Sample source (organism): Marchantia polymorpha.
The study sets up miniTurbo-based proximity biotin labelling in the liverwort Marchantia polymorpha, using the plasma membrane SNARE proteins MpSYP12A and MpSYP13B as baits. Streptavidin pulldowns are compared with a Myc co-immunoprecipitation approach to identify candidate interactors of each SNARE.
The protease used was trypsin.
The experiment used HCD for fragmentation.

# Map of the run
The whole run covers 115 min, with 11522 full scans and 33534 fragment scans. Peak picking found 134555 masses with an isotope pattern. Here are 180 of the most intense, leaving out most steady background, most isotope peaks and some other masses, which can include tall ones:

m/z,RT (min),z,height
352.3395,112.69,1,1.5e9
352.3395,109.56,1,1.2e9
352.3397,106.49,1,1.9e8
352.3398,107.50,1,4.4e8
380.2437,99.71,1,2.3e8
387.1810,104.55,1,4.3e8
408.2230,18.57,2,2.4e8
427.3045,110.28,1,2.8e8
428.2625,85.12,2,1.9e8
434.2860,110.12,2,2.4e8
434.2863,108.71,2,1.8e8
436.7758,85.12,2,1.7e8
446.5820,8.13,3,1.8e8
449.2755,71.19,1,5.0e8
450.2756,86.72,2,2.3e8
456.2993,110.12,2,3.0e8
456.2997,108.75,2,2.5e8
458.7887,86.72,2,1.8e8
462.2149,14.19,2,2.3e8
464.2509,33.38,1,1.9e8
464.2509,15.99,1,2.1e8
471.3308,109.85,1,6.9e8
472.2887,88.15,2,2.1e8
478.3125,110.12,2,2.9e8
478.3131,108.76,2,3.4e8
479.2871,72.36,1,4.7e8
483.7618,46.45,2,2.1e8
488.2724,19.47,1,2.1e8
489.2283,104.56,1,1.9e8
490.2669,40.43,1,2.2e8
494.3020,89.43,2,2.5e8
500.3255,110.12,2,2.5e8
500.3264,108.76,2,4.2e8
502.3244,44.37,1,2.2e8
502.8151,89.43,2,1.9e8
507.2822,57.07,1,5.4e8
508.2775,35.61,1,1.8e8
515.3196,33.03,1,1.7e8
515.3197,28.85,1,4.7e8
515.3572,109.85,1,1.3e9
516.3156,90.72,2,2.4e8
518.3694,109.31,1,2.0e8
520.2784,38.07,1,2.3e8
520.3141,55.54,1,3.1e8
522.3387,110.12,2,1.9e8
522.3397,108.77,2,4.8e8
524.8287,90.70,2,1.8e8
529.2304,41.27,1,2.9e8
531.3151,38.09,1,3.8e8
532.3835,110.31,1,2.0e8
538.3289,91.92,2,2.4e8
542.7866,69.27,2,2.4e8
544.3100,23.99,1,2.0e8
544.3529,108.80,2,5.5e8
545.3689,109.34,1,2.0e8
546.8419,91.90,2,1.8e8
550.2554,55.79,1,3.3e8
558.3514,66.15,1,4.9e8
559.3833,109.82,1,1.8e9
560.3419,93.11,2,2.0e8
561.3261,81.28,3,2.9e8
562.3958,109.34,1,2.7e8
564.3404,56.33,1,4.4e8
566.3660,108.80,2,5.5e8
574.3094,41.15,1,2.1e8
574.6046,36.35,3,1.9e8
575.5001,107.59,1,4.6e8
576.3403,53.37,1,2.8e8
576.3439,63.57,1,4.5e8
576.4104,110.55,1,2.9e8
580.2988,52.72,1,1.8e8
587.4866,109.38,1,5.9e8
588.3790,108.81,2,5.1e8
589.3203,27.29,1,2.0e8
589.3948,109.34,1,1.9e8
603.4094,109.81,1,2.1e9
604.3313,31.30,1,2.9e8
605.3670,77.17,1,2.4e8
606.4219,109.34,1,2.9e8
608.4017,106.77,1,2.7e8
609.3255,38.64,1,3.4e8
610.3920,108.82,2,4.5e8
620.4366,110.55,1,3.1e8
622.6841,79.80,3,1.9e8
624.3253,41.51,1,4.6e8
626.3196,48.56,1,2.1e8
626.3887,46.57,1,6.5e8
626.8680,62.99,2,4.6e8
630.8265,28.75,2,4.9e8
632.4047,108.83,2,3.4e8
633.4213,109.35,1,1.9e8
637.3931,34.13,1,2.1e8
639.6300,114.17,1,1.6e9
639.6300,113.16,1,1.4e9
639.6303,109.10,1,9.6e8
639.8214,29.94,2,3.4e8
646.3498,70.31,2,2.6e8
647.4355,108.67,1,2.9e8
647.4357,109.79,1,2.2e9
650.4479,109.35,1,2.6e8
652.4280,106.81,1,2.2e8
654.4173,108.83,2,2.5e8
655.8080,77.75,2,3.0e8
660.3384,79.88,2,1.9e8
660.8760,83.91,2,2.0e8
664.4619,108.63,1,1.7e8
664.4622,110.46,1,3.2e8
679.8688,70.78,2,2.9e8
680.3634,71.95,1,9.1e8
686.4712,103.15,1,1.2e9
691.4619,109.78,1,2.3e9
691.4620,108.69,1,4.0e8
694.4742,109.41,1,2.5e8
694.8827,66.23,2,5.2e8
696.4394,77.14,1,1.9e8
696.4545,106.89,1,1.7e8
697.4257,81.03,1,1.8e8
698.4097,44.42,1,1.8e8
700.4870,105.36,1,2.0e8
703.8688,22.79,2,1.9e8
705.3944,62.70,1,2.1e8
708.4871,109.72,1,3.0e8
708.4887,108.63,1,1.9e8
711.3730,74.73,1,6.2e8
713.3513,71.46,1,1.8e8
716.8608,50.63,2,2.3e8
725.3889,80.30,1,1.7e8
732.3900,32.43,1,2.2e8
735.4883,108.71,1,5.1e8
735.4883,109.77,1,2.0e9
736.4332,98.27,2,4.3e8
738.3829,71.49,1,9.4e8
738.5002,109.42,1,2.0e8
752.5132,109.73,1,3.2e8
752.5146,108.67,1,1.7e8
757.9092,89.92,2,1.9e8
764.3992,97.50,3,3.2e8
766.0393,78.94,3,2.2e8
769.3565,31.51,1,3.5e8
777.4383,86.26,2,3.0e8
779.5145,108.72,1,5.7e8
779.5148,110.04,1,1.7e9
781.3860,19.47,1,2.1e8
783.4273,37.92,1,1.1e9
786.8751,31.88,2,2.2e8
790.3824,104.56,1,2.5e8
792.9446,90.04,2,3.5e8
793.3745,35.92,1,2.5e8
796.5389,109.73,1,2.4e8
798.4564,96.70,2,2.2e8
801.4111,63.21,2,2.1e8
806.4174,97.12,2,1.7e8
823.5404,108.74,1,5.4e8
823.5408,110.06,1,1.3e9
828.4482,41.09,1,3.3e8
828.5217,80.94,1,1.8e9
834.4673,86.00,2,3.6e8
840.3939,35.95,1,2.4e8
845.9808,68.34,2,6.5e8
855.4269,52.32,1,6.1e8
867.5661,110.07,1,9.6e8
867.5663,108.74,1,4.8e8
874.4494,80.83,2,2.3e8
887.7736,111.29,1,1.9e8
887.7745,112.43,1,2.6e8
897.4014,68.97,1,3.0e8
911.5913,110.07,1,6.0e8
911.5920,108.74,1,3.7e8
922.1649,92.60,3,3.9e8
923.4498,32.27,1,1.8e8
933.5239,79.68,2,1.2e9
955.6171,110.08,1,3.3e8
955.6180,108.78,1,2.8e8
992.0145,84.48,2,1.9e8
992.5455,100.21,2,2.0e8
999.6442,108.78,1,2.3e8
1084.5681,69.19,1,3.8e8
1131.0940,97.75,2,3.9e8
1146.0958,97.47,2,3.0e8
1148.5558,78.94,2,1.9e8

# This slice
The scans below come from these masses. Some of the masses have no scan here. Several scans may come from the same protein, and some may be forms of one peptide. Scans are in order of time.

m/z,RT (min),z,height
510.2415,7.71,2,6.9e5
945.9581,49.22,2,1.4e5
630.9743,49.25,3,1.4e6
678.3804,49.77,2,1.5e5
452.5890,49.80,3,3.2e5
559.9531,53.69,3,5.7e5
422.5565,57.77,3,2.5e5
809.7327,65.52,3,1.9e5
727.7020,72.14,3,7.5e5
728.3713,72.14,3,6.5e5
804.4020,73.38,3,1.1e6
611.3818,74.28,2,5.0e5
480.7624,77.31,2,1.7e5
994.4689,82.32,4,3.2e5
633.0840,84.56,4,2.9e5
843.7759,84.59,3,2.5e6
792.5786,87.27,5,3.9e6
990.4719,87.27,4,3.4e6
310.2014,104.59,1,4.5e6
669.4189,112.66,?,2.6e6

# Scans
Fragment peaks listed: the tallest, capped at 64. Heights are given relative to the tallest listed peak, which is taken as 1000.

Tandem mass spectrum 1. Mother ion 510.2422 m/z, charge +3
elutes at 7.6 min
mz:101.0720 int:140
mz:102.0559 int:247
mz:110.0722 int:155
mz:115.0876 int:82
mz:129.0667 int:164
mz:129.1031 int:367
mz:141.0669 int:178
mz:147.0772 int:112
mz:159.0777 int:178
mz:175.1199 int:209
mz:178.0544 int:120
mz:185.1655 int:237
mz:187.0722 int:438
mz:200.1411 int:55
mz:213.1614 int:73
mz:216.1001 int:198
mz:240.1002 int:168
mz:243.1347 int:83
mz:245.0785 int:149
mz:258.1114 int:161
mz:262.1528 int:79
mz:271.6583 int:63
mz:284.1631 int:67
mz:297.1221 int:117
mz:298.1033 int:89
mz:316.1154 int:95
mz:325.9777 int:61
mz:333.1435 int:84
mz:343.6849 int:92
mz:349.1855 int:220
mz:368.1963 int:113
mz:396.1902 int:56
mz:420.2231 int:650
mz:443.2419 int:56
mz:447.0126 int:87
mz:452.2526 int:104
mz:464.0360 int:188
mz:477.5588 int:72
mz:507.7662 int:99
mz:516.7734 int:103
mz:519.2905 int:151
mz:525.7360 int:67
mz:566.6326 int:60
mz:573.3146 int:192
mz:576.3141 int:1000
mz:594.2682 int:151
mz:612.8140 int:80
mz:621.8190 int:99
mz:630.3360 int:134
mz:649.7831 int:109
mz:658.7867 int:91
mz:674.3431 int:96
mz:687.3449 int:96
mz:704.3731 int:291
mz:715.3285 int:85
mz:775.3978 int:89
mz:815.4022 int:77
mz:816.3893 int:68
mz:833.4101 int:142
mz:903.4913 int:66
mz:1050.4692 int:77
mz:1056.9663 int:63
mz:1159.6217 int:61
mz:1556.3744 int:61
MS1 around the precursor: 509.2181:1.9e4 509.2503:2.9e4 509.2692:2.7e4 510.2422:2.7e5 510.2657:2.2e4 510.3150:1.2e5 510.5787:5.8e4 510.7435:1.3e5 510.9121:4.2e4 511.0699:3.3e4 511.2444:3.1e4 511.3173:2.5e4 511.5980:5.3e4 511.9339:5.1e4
ID: VLEHC[Carbamidomethyl]TDDQKQR (0.65)
Annotated peaks: 175.1199 (y1), 1050.4692 (y8), 525.7360 (y8++), 594.2682 (y9++), 658.7867 (y10++), 715.3285 (y11++), 213.1614 (b2), 271.6583 (y4-NH3++), 649.7831 (y10-H2O++), 185.1655 (a2), 101.0720 (Imm-Q), 102.0559 (Imm-E), 110.0722 (Imm-H)

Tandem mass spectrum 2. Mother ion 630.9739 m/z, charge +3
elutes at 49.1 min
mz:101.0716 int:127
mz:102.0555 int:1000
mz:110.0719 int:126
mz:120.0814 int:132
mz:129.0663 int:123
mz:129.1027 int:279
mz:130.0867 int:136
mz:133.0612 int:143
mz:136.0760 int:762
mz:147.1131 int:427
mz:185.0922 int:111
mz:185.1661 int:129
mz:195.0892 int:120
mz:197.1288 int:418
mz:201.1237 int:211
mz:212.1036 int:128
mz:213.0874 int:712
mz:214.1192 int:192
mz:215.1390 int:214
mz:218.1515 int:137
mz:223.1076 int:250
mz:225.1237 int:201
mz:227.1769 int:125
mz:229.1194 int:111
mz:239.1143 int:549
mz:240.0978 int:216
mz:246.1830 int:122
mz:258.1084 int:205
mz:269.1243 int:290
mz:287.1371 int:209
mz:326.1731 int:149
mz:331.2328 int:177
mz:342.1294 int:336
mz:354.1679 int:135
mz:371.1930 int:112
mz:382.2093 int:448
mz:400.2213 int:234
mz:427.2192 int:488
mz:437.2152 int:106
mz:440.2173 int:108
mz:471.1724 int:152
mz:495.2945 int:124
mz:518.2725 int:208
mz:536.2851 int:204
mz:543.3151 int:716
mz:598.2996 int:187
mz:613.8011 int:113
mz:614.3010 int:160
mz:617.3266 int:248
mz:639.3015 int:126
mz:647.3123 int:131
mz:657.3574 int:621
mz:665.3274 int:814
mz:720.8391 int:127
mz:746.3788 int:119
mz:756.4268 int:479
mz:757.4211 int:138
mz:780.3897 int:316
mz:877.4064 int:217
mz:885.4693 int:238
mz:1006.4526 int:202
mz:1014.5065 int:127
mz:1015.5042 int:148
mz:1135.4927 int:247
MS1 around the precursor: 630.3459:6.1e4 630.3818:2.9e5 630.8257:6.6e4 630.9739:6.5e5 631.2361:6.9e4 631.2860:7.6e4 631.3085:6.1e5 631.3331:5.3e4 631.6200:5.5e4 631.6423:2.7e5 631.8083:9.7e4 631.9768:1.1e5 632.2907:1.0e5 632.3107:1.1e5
ID: THPTVEPDEEVNPDLAK (0.99)
Annotated peaks: 147.1131 (y1), 218.1515 (y2), 331.2328 (y3), 543.3151 (y5), 657.3574 (y6), 756.4268 (y7), 885.4693 (y8), 1014.5065 (y9), 613.8011 (y11++), 239.1143 (b2), 437.2152 (b4), 536.2851 (b5), 665.3274 (b6), 877.4064 (b8), 1006.4526 (b9), 1135.4927 (b10), 129.1027 (y1-H2O), 130.0867 (y1-NH3), 201.1237 (y2-NH3), 518.2725 (b5-H2O), 647.3123 (b6-H2O), 326.1731 (internal VEP), 342.1294 (internal EPD), 427.2192 (internal PTVE), 440.2173 (internal EVNP), 471.1724 (internal EPDE), 639.3015 (internal PTVEPD), 102.0555 (Imm-E), 110.0719 (Imm-H), 614.3010 (y11++ M+1), 1015.5042 (y9 M+1)

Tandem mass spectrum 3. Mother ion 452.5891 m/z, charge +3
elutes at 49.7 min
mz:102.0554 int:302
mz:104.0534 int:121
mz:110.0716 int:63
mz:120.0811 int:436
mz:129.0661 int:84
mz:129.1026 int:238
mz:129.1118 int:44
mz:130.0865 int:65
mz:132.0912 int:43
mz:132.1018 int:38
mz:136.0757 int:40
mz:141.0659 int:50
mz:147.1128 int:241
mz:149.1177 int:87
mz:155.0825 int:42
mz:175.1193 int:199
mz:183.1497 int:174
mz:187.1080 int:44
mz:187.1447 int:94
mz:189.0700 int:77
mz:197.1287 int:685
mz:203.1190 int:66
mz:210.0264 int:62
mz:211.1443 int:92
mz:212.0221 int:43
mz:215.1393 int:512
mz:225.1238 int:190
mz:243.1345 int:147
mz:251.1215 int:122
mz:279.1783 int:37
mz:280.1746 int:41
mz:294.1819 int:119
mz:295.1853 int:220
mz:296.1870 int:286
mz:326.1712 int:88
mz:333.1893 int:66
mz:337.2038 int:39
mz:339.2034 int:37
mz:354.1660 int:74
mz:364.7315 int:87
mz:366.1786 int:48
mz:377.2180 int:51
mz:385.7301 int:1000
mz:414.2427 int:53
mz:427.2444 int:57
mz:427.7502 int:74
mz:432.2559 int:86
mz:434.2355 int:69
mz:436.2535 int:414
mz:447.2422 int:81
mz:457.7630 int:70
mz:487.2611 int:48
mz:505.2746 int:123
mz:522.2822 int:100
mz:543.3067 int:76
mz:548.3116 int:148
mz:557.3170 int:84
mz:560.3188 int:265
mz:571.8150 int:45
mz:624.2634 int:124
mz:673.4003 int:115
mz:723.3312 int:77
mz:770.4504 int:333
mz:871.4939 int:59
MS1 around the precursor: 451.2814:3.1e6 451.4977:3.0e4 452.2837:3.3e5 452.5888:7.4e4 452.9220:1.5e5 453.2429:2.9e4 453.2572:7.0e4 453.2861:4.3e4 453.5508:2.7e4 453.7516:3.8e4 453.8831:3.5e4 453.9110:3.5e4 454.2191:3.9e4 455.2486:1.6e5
ID: ELELTPIQKER (0.99)
Annotated peaks: 175.1193 (y1), 432.2559 (y3), 560.3188 (y4), 673.4003 (y5), 337.2038 (y5++), 770.4504 (y6), 385.7301 (y6++), 871.4939 (y7), 436.2535 (y7++), 557.3170 (y9++), 243.1345 (b2), 414.2427 (y3-H2O), 377.2180 (y6-NH3++), 427.2444 (y7-H2O++), 548.3116 (y9-H2O++), 225.1238 (b2-H2O), 354.1660 (b3-H2O), 102.0554 (a1), 215.1393 (a2), 183.1497 (internal PI-CO), 211.1443 (internal PI), 339.2034 (internal PIQ)

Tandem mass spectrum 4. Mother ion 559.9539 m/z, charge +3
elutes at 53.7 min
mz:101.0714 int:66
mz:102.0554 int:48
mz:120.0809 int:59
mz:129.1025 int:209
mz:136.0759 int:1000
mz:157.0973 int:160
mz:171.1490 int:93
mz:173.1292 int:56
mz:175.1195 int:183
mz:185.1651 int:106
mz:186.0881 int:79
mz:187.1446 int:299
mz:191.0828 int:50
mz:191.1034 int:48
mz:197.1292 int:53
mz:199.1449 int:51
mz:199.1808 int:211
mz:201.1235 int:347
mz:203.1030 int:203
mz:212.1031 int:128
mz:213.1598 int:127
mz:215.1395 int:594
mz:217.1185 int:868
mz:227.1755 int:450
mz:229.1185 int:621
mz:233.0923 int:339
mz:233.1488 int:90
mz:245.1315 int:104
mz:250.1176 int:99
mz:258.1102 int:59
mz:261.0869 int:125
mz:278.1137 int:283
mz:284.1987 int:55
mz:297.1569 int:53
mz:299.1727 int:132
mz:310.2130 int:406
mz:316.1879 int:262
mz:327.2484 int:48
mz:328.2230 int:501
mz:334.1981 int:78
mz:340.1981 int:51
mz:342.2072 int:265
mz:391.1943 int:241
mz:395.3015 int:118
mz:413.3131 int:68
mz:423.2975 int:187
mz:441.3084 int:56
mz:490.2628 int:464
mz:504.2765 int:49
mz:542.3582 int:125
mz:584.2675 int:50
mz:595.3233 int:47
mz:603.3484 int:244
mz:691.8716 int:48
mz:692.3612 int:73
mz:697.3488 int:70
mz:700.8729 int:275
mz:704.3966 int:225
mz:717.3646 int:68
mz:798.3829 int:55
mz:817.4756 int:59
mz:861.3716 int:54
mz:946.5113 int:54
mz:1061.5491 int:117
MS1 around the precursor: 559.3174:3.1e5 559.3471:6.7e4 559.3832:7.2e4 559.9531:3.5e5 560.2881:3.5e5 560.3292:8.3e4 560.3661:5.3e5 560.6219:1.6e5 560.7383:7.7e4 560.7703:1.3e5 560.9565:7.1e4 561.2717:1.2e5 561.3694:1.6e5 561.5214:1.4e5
ID: YNPNKDELTIVSER (0.99)
Annotated peaks: 175.1195 (y1), 391.1943 (y3), 490.2628 (y4), 603.3484 (y5), 704.3966 (y6), 817.4756 (y7), 946.5113 (y8), 1061.5491 (y9), 595.3233 (y10++), 700.8729 (y12++), 278.1137 (b2), 861.3716 (b7), 691.8716 (y12-H2O++), 692.3612 (y12-NH3++), 261.0869 (b2-NH3), 250.1176 (a2), 310.2130 (internal LTI-H2O), 328.2230 (internal LTI), 340.1981 (internal PNK), 584.2675 (internal PNKDE), 697.3488 (internal PNKDEL), 102.0554 (Imm-E), 136.0759 (Imm-Y)

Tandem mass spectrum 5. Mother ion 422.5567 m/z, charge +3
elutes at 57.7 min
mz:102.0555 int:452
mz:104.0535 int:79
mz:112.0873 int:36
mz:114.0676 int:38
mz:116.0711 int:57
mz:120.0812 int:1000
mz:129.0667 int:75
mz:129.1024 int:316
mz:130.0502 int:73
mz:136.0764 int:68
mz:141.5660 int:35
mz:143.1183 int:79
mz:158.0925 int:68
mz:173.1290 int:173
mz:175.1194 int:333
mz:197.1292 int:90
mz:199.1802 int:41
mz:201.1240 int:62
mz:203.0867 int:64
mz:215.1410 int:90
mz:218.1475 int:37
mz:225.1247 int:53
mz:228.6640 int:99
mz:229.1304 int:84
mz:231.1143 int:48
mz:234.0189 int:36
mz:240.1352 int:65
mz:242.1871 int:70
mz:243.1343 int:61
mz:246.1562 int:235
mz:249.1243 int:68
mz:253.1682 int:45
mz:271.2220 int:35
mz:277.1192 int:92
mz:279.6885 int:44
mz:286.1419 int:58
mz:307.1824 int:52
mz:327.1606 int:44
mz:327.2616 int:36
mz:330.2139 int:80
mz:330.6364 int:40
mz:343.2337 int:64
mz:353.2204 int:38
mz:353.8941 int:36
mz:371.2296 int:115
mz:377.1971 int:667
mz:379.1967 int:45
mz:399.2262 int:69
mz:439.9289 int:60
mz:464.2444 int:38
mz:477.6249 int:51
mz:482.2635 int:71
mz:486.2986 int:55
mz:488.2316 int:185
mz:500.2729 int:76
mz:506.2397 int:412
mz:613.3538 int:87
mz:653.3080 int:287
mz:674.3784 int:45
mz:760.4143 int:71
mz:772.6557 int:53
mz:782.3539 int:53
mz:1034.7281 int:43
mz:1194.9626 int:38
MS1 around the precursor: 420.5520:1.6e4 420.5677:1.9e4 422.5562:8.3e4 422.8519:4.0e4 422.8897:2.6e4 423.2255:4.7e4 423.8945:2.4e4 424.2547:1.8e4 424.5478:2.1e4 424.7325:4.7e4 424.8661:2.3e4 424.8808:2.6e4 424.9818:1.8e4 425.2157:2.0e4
ID: IKEIEFEMAR (0.99)
Annotated peaks: 175.1194 (y1), 246.1562 (y2), 377.1971 (y3), 506.2397 (y4), 653.3080 (y5), 327.1606 (y5++), 782.3539 (y6), 242.1871 (b2), 371.2296 (b3), 613.3538 (b5), 307.1824 (b5++), 158.0925 (y1-NH3), 229.1304 (y2-NH3), 488.2316 (y4-H2O), 353.2204 (b3-H2O), 343.2337 (a3), 203.0867 (internal MA), 215.1410 (internal EI-CO), 225.1247 (internal EI-H2O), 243.1343 (internal EI), 249.1243 (internal EF-CO), 277.1192 (internal EF), 500.2729 (internal KEIE), 102.0555 (Imm-E), 104.0535 (Imm-M), 112.0873 (Imm-R-NH3), 120.0812 (Imm-F)

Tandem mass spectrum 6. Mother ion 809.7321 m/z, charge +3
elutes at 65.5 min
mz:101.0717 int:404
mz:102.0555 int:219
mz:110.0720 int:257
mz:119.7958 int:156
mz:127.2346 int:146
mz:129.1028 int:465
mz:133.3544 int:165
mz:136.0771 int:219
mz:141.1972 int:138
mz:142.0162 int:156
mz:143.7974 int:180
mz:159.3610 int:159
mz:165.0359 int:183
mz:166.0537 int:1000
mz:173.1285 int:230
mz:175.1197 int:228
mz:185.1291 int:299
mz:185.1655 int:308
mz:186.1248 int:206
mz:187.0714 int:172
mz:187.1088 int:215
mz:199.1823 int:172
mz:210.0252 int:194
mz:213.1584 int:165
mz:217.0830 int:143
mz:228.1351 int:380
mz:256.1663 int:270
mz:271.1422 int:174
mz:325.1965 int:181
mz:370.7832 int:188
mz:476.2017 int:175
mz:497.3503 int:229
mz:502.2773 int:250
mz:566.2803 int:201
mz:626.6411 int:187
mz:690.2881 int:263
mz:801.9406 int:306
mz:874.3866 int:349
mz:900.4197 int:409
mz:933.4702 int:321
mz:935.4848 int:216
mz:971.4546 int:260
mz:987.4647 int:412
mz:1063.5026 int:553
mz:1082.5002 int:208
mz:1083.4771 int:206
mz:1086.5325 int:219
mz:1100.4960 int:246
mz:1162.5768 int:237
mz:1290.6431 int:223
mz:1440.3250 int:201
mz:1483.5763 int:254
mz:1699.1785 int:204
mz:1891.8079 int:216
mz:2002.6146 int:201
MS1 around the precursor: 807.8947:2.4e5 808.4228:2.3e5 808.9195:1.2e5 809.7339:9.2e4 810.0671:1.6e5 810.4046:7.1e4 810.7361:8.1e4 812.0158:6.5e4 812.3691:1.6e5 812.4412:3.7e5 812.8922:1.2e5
ID: GKSEGETGQIVQIEAPIHSSNVM[Oxidation] (0.90)
Annotated peaks: 166.0537 (y1), 690.2881 (y6), 900.4197 (y8), 971.4546 (y9), 1100.4960 (y10), 186.1248 (b2), 874.3866 (b9), 987.4647 (b10), 1086.5325 (b11), 1082.5002 (y10-H2O), 1083.4771 (y10-NH3), 101.0717 (Imm-Q), 102.0555 (Imm-E), 110.0720 (Imm-H)

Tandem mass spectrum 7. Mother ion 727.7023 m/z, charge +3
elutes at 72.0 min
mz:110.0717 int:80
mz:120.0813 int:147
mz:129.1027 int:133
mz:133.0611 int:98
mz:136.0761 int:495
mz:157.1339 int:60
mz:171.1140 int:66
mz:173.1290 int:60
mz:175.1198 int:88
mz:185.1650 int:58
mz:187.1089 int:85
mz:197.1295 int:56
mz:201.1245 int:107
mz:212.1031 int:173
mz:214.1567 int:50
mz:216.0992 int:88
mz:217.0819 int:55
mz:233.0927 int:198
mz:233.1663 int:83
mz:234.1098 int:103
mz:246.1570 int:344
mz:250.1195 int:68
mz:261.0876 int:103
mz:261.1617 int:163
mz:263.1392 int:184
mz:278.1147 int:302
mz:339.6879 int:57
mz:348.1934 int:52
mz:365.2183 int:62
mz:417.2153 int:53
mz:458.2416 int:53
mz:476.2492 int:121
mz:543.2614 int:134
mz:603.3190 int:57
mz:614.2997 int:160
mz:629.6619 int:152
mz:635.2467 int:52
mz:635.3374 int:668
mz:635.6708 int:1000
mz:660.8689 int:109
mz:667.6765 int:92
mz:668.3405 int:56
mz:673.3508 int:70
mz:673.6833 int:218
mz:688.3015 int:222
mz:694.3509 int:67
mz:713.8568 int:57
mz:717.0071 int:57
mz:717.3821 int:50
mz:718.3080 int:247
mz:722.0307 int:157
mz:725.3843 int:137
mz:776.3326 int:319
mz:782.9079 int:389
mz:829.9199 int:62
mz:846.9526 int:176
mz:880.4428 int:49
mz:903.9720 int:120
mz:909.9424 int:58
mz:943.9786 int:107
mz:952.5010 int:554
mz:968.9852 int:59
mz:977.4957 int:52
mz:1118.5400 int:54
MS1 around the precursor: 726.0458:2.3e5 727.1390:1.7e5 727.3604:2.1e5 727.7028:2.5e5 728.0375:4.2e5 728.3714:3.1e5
Against scan 4, the neutral mass is about 503.25 Da heavier. Shared peaks include that scan's b2 and y1. Shifted by that mass, divided by the ion's charge: that scan's y10++ to 846.9526 (y14++ here), y12++ to 952.5010 (y16++ here).
ID: YNPNKDELTIVSERFEAR (0.99)
Annotated peaks: 175.1198 (y1), 246.1570 (y2), 339.6879 (y5++), 660.8689 (y11++), 725.3843 (y12++), 782.9079 (y13++), 846.9526 (y14++), 952.5010 (y16++), 635.3374 (y16+++), 673.3508 (y17+++), 278.1147 (b2), 261.0876 (b2-NH3), 250.1195 (a2), 722.0307 (precursor-NH3+++), 187.1089 (internal VS), 212.1031 (internal NP), 217.0819 (internal SE), 120.0813 (Imm-F), 136.0761 (Imm-Y), 635.6708 (y16+++ M+1)

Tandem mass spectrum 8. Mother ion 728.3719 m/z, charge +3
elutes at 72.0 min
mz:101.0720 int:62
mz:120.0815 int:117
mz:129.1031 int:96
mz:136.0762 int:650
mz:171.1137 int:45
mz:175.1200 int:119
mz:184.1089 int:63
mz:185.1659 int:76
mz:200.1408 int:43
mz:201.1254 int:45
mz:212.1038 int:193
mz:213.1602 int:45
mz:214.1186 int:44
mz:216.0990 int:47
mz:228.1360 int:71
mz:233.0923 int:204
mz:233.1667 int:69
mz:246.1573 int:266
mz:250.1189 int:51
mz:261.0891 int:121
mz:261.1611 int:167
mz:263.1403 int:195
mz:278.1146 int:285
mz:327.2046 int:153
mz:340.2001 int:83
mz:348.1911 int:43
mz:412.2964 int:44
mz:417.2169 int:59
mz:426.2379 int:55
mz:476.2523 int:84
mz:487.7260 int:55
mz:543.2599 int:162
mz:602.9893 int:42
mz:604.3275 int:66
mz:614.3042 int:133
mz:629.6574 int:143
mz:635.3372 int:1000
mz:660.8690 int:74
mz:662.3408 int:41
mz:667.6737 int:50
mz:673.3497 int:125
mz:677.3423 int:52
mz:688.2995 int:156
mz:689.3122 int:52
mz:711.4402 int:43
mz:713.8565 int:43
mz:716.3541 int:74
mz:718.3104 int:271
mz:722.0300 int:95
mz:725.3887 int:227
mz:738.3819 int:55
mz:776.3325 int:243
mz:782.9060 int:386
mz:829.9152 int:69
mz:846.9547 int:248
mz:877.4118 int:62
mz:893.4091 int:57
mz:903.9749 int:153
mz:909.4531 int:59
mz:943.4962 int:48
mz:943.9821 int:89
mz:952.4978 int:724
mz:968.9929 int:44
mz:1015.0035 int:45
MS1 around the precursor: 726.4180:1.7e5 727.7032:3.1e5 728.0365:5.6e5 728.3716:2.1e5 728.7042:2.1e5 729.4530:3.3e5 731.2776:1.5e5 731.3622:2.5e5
ID: YNPNKDELTIVSERFEAR at M+2 (0.99)
Annotated peaks: 175.1200 (y1), 246.1573 (y2), 604.3275 (y10++), 660.8690 (y11++), 725.3887 (y12++), 782.9060 (y13++), 846.9547 (y14++), 903.9749 (y15++), 602.9893 (y15+++), 952.4978 (y16++), 635.3372 (y16+++), 673.3497 (y17+++), 278.1146 (b2), 877.4118 (y7-NH3), 943.4962 (y16-H2O++), 943.9821 (y16-NH3++), 261.0891 (b2-NH3), 250.1189 (a2), 722.0300 (precursor-NH3+++), 184.1089 (internal NP-CO), 185.1659 (internal IV-CO), 212.1038 (internal NP), 213.1602 (internal IV), 340.2001 (internal PNK), 120.0815 (Imm-F), 136.0762 (Imm-Y)

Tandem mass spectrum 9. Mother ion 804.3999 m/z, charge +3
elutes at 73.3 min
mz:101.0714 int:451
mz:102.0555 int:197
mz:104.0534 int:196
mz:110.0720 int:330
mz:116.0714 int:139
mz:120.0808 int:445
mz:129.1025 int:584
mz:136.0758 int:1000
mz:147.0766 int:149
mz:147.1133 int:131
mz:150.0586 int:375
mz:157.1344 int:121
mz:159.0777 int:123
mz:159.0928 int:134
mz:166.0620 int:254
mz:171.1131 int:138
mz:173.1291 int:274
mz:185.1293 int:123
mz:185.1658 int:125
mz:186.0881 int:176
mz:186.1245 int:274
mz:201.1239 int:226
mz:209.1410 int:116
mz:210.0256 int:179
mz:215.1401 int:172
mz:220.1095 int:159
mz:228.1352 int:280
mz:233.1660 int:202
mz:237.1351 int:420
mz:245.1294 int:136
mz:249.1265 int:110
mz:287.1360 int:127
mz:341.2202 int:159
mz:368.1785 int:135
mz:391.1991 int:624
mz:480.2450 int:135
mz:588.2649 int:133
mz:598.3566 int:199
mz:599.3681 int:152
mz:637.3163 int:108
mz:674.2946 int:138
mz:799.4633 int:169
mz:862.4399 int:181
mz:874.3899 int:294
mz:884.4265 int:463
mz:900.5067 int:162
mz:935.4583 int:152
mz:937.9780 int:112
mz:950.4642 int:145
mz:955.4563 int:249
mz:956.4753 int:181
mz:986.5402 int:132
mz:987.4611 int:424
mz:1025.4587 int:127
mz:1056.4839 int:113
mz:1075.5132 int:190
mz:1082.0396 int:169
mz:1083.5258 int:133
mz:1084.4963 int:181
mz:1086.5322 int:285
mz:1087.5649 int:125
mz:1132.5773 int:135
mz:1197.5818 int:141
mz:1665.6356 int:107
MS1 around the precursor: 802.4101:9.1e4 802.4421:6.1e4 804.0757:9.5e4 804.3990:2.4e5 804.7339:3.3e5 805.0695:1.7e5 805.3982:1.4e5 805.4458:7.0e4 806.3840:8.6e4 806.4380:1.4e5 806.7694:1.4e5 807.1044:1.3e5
Relative to scan 6, this peptide measures about 16.00 Da lighter. The peaks in common include that scan's b2, b9, b10 and b11. Shifted by that mass: scan 6's y1 to 150.0586, y6 to 674.2946, y8 to 884.4265, y9 to 955.4563, y10 to 1084.4963.
ID: GKSEGETGQIVQIEAPIHSSNVM (0.99)
Annotated peaks: 150.0586 (y1), 249.1265 (y2), 674.2946 (y6), 884.4265 (y8), 955.4563 (y9), 1084.4963 (y10), 1197.5818 (y11), 186.1245 (b2), 588.2649 (b6), 874.3899 (b9), 987.4611 (b10), 1086.5322 (b11), 937.9780 (b18++), 1082.0396 (b21++), 287.1360 (internal TGQ), 341.2202 (internal QIV), 101.0714 (Imm-Q), 102.0555 (Imm-E), 104.0534 (Imm-M), 110.0720 (Imm-H)

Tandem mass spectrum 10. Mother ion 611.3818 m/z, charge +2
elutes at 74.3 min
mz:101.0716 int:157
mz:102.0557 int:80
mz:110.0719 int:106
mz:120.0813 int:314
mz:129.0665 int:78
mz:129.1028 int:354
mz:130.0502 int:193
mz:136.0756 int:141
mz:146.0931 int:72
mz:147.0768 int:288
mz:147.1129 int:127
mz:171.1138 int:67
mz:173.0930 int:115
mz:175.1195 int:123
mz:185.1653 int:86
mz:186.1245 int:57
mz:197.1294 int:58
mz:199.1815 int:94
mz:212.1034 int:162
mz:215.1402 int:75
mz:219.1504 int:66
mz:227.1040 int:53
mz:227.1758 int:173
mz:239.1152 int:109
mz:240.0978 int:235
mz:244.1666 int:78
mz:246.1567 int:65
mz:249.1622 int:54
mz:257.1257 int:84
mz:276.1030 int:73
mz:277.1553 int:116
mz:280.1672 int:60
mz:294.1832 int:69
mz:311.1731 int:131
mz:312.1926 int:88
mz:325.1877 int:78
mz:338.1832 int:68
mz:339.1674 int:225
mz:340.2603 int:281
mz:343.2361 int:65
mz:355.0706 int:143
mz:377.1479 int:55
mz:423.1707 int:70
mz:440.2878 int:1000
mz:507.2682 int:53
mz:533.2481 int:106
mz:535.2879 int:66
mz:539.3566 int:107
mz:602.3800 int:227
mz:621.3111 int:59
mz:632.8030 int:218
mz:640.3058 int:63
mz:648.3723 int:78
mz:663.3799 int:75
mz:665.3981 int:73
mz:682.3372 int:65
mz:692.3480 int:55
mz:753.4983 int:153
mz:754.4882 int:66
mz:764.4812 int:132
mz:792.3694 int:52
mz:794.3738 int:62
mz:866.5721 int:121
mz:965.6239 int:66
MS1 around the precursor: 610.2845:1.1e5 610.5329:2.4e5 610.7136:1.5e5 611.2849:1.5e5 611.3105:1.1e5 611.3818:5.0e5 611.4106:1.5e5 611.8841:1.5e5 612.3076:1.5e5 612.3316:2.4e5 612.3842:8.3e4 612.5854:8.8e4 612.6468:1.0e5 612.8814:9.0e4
ID: QQVLTLVPPVK (0.99)
Annotated peaks: 147.1129 (y1), 343.2361 (y3), 440.2878 (y4), 539.3566 (y5), 753.4983 (y7), 866.5721 (y8), 257.1257 (b2), 129.1028 (y1-H2O), 239.1152 (b2-H2O), 240.0978 (b2-NH3), 338.1832 (b3-H2O), 339.1674 (b3-NH3), 665.3981 (b6-H2O), 101.0716 (a1), 602.3800 (precursor-H2O++), 294.1832 (internal VPP)

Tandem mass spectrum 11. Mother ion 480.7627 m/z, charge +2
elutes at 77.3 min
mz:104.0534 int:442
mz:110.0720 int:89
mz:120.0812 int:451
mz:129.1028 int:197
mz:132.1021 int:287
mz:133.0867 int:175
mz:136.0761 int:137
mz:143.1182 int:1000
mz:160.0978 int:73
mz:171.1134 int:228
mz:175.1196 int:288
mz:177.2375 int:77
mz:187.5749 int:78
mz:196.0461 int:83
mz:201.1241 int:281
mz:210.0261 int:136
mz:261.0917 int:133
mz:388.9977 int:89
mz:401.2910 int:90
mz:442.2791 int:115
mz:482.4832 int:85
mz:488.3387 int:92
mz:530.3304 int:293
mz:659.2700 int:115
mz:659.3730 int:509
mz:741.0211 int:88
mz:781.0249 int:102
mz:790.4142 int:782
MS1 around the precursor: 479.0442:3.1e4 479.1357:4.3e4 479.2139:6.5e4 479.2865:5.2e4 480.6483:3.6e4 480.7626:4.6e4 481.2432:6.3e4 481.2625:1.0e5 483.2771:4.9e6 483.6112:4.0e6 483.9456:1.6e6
ID: GIMEEILR (0.99)
Annotated peaks: 175.1196 (y1), 401.2910 (y3), 530.3304 (y4), 659.3730 (y5), 790.4142 (y6), 171.1134 (b2), 143.1182 (a2), 261.0917 (internal ME), 104.0534 (Imm-M)

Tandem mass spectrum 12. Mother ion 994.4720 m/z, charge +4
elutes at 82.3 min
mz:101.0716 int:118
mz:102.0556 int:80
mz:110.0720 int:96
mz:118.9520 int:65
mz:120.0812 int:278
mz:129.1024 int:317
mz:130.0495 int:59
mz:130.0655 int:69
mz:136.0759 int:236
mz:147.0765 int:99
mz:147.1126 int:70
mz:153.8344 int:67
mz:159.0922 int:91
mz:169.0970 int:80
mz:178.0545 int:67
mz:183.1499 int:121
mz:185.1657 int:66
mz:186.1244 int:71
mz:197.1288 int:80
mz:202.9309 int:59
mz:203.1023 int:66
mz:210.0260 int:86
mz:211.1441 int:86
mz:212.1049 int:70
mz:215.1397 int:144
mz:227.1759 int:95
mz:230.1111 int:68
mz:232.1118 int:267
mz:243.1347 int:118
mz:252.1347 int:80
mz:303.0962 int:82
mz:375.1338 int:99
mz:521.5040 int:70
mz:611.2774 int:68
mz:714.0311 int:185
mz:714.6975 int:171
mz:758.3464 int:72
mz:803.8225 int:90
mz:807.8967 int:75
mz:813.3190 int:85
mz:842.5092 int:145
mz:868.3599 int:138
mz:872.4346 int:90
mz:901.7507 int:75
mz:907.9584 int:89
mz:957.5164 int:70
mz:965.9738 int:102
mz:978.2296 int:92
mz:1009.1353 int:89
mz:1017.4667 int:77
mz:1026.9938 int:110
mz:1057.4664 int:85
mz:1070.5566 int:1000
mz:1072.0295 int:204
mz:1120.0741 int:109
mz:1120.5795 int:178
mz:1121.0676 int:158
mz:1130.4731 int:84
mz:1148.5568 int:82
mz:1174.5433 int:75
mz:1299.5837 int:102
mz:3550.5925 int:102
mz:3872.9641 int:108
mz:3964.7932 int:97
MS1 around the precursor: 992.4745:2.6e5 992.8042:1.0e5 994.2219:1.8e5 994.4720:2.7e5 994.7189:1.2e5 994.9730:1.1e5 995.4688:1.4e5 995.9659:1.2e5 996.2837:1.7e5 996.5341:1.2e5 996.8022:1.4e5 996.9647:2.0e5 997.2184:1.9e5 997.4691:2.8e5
ID: FGKYDQEFEDEM[Oxidation]AQVPIDESVEHLYDTRPIVEK at M+2 (0.90)
Annotated peaks: 147.1126 (y1), 842.5092 (y7), 957.5164 (y8), 1120.5795 (y9), 907.9584 (y15++), 1070.5566 (y18++), 714.0311 (y18+++), 1120.0741 (y19++), 611.2774 (b5), 803.8225 (b13++), 129.1024 (y1-H2O), 130.0655 (y2-NH3++), 101.0716 (Imm-Q), 102.0556 (Imm-E), 110.0720 (Imm-H), 120.0812 (Imm-F), 136.0759 (Imm-Y)

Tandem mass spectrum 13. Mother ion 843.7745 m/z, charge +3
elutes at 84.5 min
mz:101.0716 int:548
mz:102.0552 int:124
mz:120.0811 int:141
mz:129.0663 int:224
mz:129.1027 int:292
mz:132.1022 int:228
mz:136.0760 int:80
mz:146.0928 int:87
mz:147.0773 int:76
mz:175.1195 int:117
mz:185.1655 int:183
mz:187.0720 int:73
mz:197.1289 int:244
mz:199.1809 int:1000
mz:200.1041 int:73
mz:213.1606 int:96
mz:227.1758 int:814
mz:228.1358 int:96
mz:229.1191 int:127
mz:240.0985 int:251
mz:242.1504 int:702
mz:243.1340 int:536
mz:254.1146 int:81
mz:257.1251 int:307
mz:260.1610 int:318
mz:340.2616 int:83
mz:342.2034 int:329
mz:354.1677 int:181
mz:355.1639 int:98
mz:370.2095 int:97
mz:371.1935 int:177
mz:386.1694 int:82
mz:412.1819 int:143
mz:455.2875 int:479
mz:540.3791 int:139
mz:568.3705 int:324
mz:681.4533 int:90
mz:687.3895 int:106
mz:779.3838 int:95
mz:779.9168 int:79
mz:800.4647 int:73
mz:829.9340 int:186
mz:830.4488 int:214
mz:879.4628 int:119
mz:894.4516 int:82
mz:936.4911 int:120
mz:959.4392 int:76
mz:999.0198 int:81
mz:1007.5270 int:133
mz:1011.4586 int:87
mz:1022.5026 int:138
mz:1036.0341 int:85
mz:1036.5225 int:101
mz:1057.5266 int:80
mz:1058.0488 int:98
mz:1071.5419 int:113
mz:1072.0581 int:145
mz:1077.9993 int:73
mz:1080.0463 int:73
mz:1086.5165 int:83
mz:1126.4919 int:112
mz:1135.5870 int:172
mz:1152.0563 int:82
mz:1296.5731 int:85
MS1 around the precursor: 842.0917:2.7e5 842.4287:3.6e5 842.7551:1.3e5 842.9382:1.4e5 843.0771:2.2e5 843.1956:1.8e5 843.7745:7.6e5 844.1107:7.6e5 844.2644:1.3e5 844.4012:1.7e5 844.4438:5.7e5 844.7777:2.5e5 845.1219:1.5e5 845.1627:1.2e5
ID: ILLDLIEEC[Carbamidomethyl]KKSDEVVEGAQQI (0.90)
Annotated peaks: 132.1022 (y1), 260.1610 (y2), 227.1758 (b2), 340.2616 (b3), 455.2875 (b4), 568.3705 (b5), 681.4533 (b6), 1007.5270 (b17++), 1036.0341 (b18++), 1135.5870 (b20++), 242.1504 (y2-H2O), 243.1340 (y2-NH3), 370.2095 (y3-H2O), 371.1935 (y3-NH3), 999.0198 (b17-NH3++), 199.1809 (a2), 540.3791 (a5), 129.0663 (internal GA), 187.0720 (internal EG), 200.1041 (internal AQ), 229.1191 (internal LD), 257.1251 (internal QQ), 342.2034 (internal LLD), 386.1694 (internal EGAQ), 101.0716 (Imm-Q), 102.0552 (Imm-E)

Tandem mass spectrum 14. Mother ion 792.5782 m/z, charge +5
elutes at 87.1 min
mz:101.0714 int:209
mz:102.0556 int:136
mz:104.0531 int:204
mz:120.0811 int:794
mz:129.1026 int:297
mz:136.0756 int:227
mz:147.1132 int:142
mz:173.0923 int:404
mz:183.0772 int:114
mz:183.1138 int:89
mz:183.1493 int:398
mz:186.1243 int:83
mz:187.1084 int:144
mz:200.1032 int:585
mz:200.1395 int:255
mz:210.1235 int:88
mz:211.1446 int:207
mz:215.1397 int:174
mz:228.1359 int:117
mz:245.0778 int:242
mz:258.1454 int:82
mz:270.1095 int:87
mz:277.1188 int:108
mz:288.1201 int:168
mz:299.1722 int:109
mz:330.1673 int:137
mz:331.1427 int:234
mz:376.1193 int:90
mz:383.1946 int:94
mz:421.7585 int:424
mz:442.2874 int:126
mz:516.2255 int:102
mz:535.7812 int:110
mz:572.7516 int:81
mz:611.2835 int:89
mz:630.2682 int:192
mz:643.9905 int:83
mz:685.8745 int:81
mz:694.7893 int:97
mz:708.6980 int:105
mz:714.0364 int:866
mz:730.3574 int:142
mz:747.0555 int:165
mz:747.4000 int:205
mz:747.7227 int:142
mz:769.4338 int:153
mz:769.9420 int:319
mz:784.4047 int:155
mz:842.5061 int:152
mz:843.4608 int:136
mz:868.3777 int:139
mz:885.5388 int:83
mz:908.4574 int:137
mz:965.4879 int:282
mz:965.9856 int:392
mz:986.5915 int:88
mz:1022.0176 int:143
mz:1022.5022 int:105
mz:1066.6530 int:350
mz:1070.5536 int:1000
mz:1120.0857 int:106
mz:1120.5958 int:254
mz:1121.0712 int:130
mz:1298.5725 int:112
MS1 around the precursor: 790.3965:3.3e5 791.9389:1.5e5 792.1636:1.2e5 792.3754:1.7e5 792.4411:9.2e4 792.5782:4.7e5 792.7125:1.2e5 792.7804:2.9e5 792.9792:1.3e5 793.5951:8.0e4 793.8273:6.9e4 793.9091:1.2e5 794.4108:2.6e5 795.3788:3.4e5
ID: FGKYDQEFEDEMAQVPIDESVEHLYDTRPIVEK at M+2 (0.90)
Annotated peaks: 147.1132 (y1), 842.5061 (y7), 421.7585 (y7++), 1120.5958 (y9), 685.8745 (y11++), 843.4608 (y14++), 965.4879 (y16++), 643.9905 (y16+++), 1022.0176 (y17++), 1070.5536 (y18++), 714.0364 (y18+++), 1120.0857 (y19++), 747.0555 (y19+++), 611.2835 (b5), 868.3777 (b7), 572.7516 (b9++), 630.2682 (b10++), 694.7893 (b11++), 129.1026 (y1-H2O), 258.1454 (y2-H2O), 183.1493 (internal PI-CO), 186.1243 (internal GK), 187.1084 (internal SV), 200.1032 (internal AQ), 200.1395 (internal QV-CO), 211.1446 (internal PI), 228.1359 (internal QV), 245.0778 (internal ED), 277.1188 (internal EF), 299.1722 (internal AQV), 331.1427 (internal MAQ), 376.1193 (internal DEM), 101.0714 (Imm-Q), 102.0556 (Imm-E), 104.0531 (Imm-M), 120.0811 (Imm-F), 136.0756 (Imm-Y), 965.9856 (y16++ M+1)

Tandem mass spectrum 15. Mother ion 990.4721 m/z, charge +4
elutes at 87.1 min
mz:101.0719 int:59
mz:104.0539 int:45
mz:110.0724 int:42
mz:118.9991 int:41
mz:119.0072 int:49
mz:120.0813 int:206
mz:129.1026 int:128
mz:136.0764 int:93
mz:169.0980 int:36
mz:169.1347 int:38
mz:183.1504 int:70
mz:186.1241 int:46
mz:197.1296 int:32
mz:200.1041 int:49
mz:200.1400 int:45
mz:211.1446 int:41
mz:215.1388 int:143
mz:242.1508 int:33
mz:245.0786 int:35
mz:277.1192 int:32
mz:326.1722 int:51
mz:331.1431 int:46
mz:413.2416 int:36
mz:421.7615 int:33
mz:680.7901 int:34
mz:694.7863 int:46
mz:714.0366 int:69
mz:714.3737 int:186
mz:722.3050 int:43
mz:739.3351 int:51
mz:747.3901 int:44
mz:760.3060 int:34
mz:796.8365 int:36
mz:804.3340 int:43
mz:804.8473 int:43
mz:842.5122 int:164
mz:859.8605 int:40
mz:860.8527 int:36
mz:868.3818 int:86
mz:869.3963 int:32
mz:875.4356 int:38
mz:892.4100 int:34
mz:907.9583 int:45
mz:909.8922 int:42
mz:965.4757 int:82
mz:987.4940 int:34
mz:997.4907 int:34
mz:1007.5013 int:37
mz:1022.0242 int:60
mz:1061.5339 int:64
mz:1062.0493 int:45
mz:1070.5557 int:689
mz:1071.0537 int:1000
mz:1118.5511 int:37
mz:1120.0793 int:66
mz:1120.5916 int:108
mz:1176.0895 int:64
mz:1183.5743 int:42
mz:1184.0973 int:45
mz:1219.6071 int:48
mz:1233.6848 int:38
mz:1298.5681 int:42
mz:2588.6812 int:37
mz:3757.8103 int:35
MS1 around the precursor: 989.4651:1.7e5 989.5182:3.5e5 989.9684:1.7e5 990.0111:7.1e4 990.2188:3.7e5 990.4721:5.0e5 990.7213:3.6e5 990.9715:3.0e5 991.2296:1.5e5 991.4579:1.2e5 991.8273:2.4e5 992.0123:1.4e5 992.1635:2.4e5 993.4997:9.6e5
ID: FGKYDQEFEDEMAQVPIDESVEHLYDTRPIVEK at M+2 (0.90)
Annotated peaks: 842.5122 (y7), 421.7615 (y7++), 1120.5916 (y9), 1233.6848 (y10), 907.9583 (y15++), 965.4757 (y16++), 1022.0242 (y17++), 1070.5557 (y18++), 714.0366 (y18+++), 1120.0793 (y19++), 1184.0973 (y20++), 739.3351 (b6), 868.3818 (b7), 694.7863 (b11++), 760.3060 (b12++), 859.8605 (b14++), 129.1026 (y1-H2O), 413.2416 (y7-NH3++), 1061.5339 (y18-H2O++), 1062.0493 (y18-NH3++), 722.3050 (b6-NH3), 169.1347 (internal VP-CO), 183.1504 (internal PI-CO), 186.1241 (internal GK), 197.1296 (internal VP), 200.1041 (internal AQ), 211.1446 (internal PI), 245.0786 (internal ED), 277.1192 (internal EF), 326.1722 (internal PID), 331.1431 (internal MAQ), 101.0719 (Imm-Q), 104.0539 (Imm-M), 110.0724 (Imm-H), 120.0813 (Imm-F), 136.0764 (Imm-Y), 714.3737 (y18+++ M+1), 1071.0537 (y18++ M+1)

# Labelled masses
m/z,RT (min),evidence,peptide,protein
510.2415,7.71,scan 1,VLEHC[Carbamidomethyl]TDDQKQR (uncertain),"PUM-HD domain-containing protein (A0AAF6C0G2), if the peptide is right"
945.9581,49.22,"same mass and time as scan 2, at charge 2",THPTVEPDEEVNPDLAK,Glycosyltransferase (A0A176W3X4)
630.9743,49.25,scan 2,THPTVEPDEEVNPDLAK,Glycosyltransferase (A0A176W3X4)
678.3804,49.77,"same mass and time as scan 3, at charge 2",ELELTPIQKER,Small ribosomal subunit protein mS35 mitochondrial conserved domain-containing protein (A0A176W0J8)
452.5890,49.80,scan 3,ELELTPIQKER,Small ribosomal subunit protein mS35 mitochondrial conserved domain-containing protein (A0A176W0J8)
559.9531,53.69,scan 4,YNPNKDELTIVSER,Small ribosomal subunit protein mS35 mitochondrial conserved domain-containing protein (A0A176W0J8)
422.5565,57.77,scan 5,IKEIEFEMAR,OBG-type G domain-containing protein (A0A176VNV6)
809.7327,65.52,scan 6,GKSEGETGQIVQIEAPIHSSNVM[Oxidation],KOW domain-containing protein (A0A176W331)
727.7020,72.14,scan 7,YNPNKDELTIVSERFEAR,Small ribosomal subunit protein mS35 mitochondrial conserved domain-containing protein (A0A176W0J8)
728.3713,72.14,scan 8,YNPNKDELTIVSERFEAR at M+2,Small ribosomal subunit protein mS35 mitochondrial conserved domain-containing protein (A0A176W0J8)
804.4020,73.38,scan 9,GKSEGETGQIVQIEAPIHSSNVM,KOW domain-containing protein (A0A176W331)
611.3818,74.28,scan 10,QQVLTLVPPVK,Glycosyltransferase (A0A176W3X4)
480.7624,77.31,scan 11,GIMEEILR,PUM-HD domain-containing protein (A0AAF6C0G2)
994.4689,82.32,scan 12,FGKYDQEFEDEM[Oxidation]AQVPIDESVEHLYDTRPIVEK at M+2,Small ribosomal subunit protein mS35 mitochondrial conserved domain-containing protein (A0A176W0J8)
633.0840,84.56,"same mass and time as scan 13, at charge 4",ILLDLIEEC[Carbamidomethyl]KKSDEVVEGAQQI,Small ribosomal subunit protein mS35 mitochondrial conserved domain-containing protein (A0A176W0J8)
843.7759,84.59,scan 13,ILLDLIEEC[Carbamidomethyl]KKSDEVVEGAQQI,Small ribosomal subunit protein mS35 mitochondrial conserved domain-containing protein (A0A176W0J8)
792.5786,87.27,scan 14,FGKYDQEFEDEMAQVPIDESVEHLYDTRPIVEK at M+2,Small ribosomal subunit protein mS35 mitochondrial conserved domain-containing protein (A0A176W0J8)
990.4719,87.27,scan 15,FGKYDQEFEDEMAQVPIDESVEHLYDTRPIVEK at M+2,Small ribosomal subunit protein mS35 mitochondrial conserved domain-containing protein (A0A176W0J8)
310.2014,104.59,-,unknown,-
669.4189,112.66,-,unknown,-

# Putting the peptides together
- Scans 2 and 10: 2 peptides of Glycosyltransferase (AXG93_2817s1160, A0A176W3X4). These scans cover residues 122-132 and 144-160 of its 441 residues.
- Scans 3, 4, 7, 8, 12, 13, 14 and 15: 5 peptides of Small ribosomal subunit protein mS35 mitochondrial conserved domain-containing protein (AXG93_1712s1720, A0A176W0J8). These scans cover residues 131-163, 226-236, 245-262 and 272-293 of its 293 residues.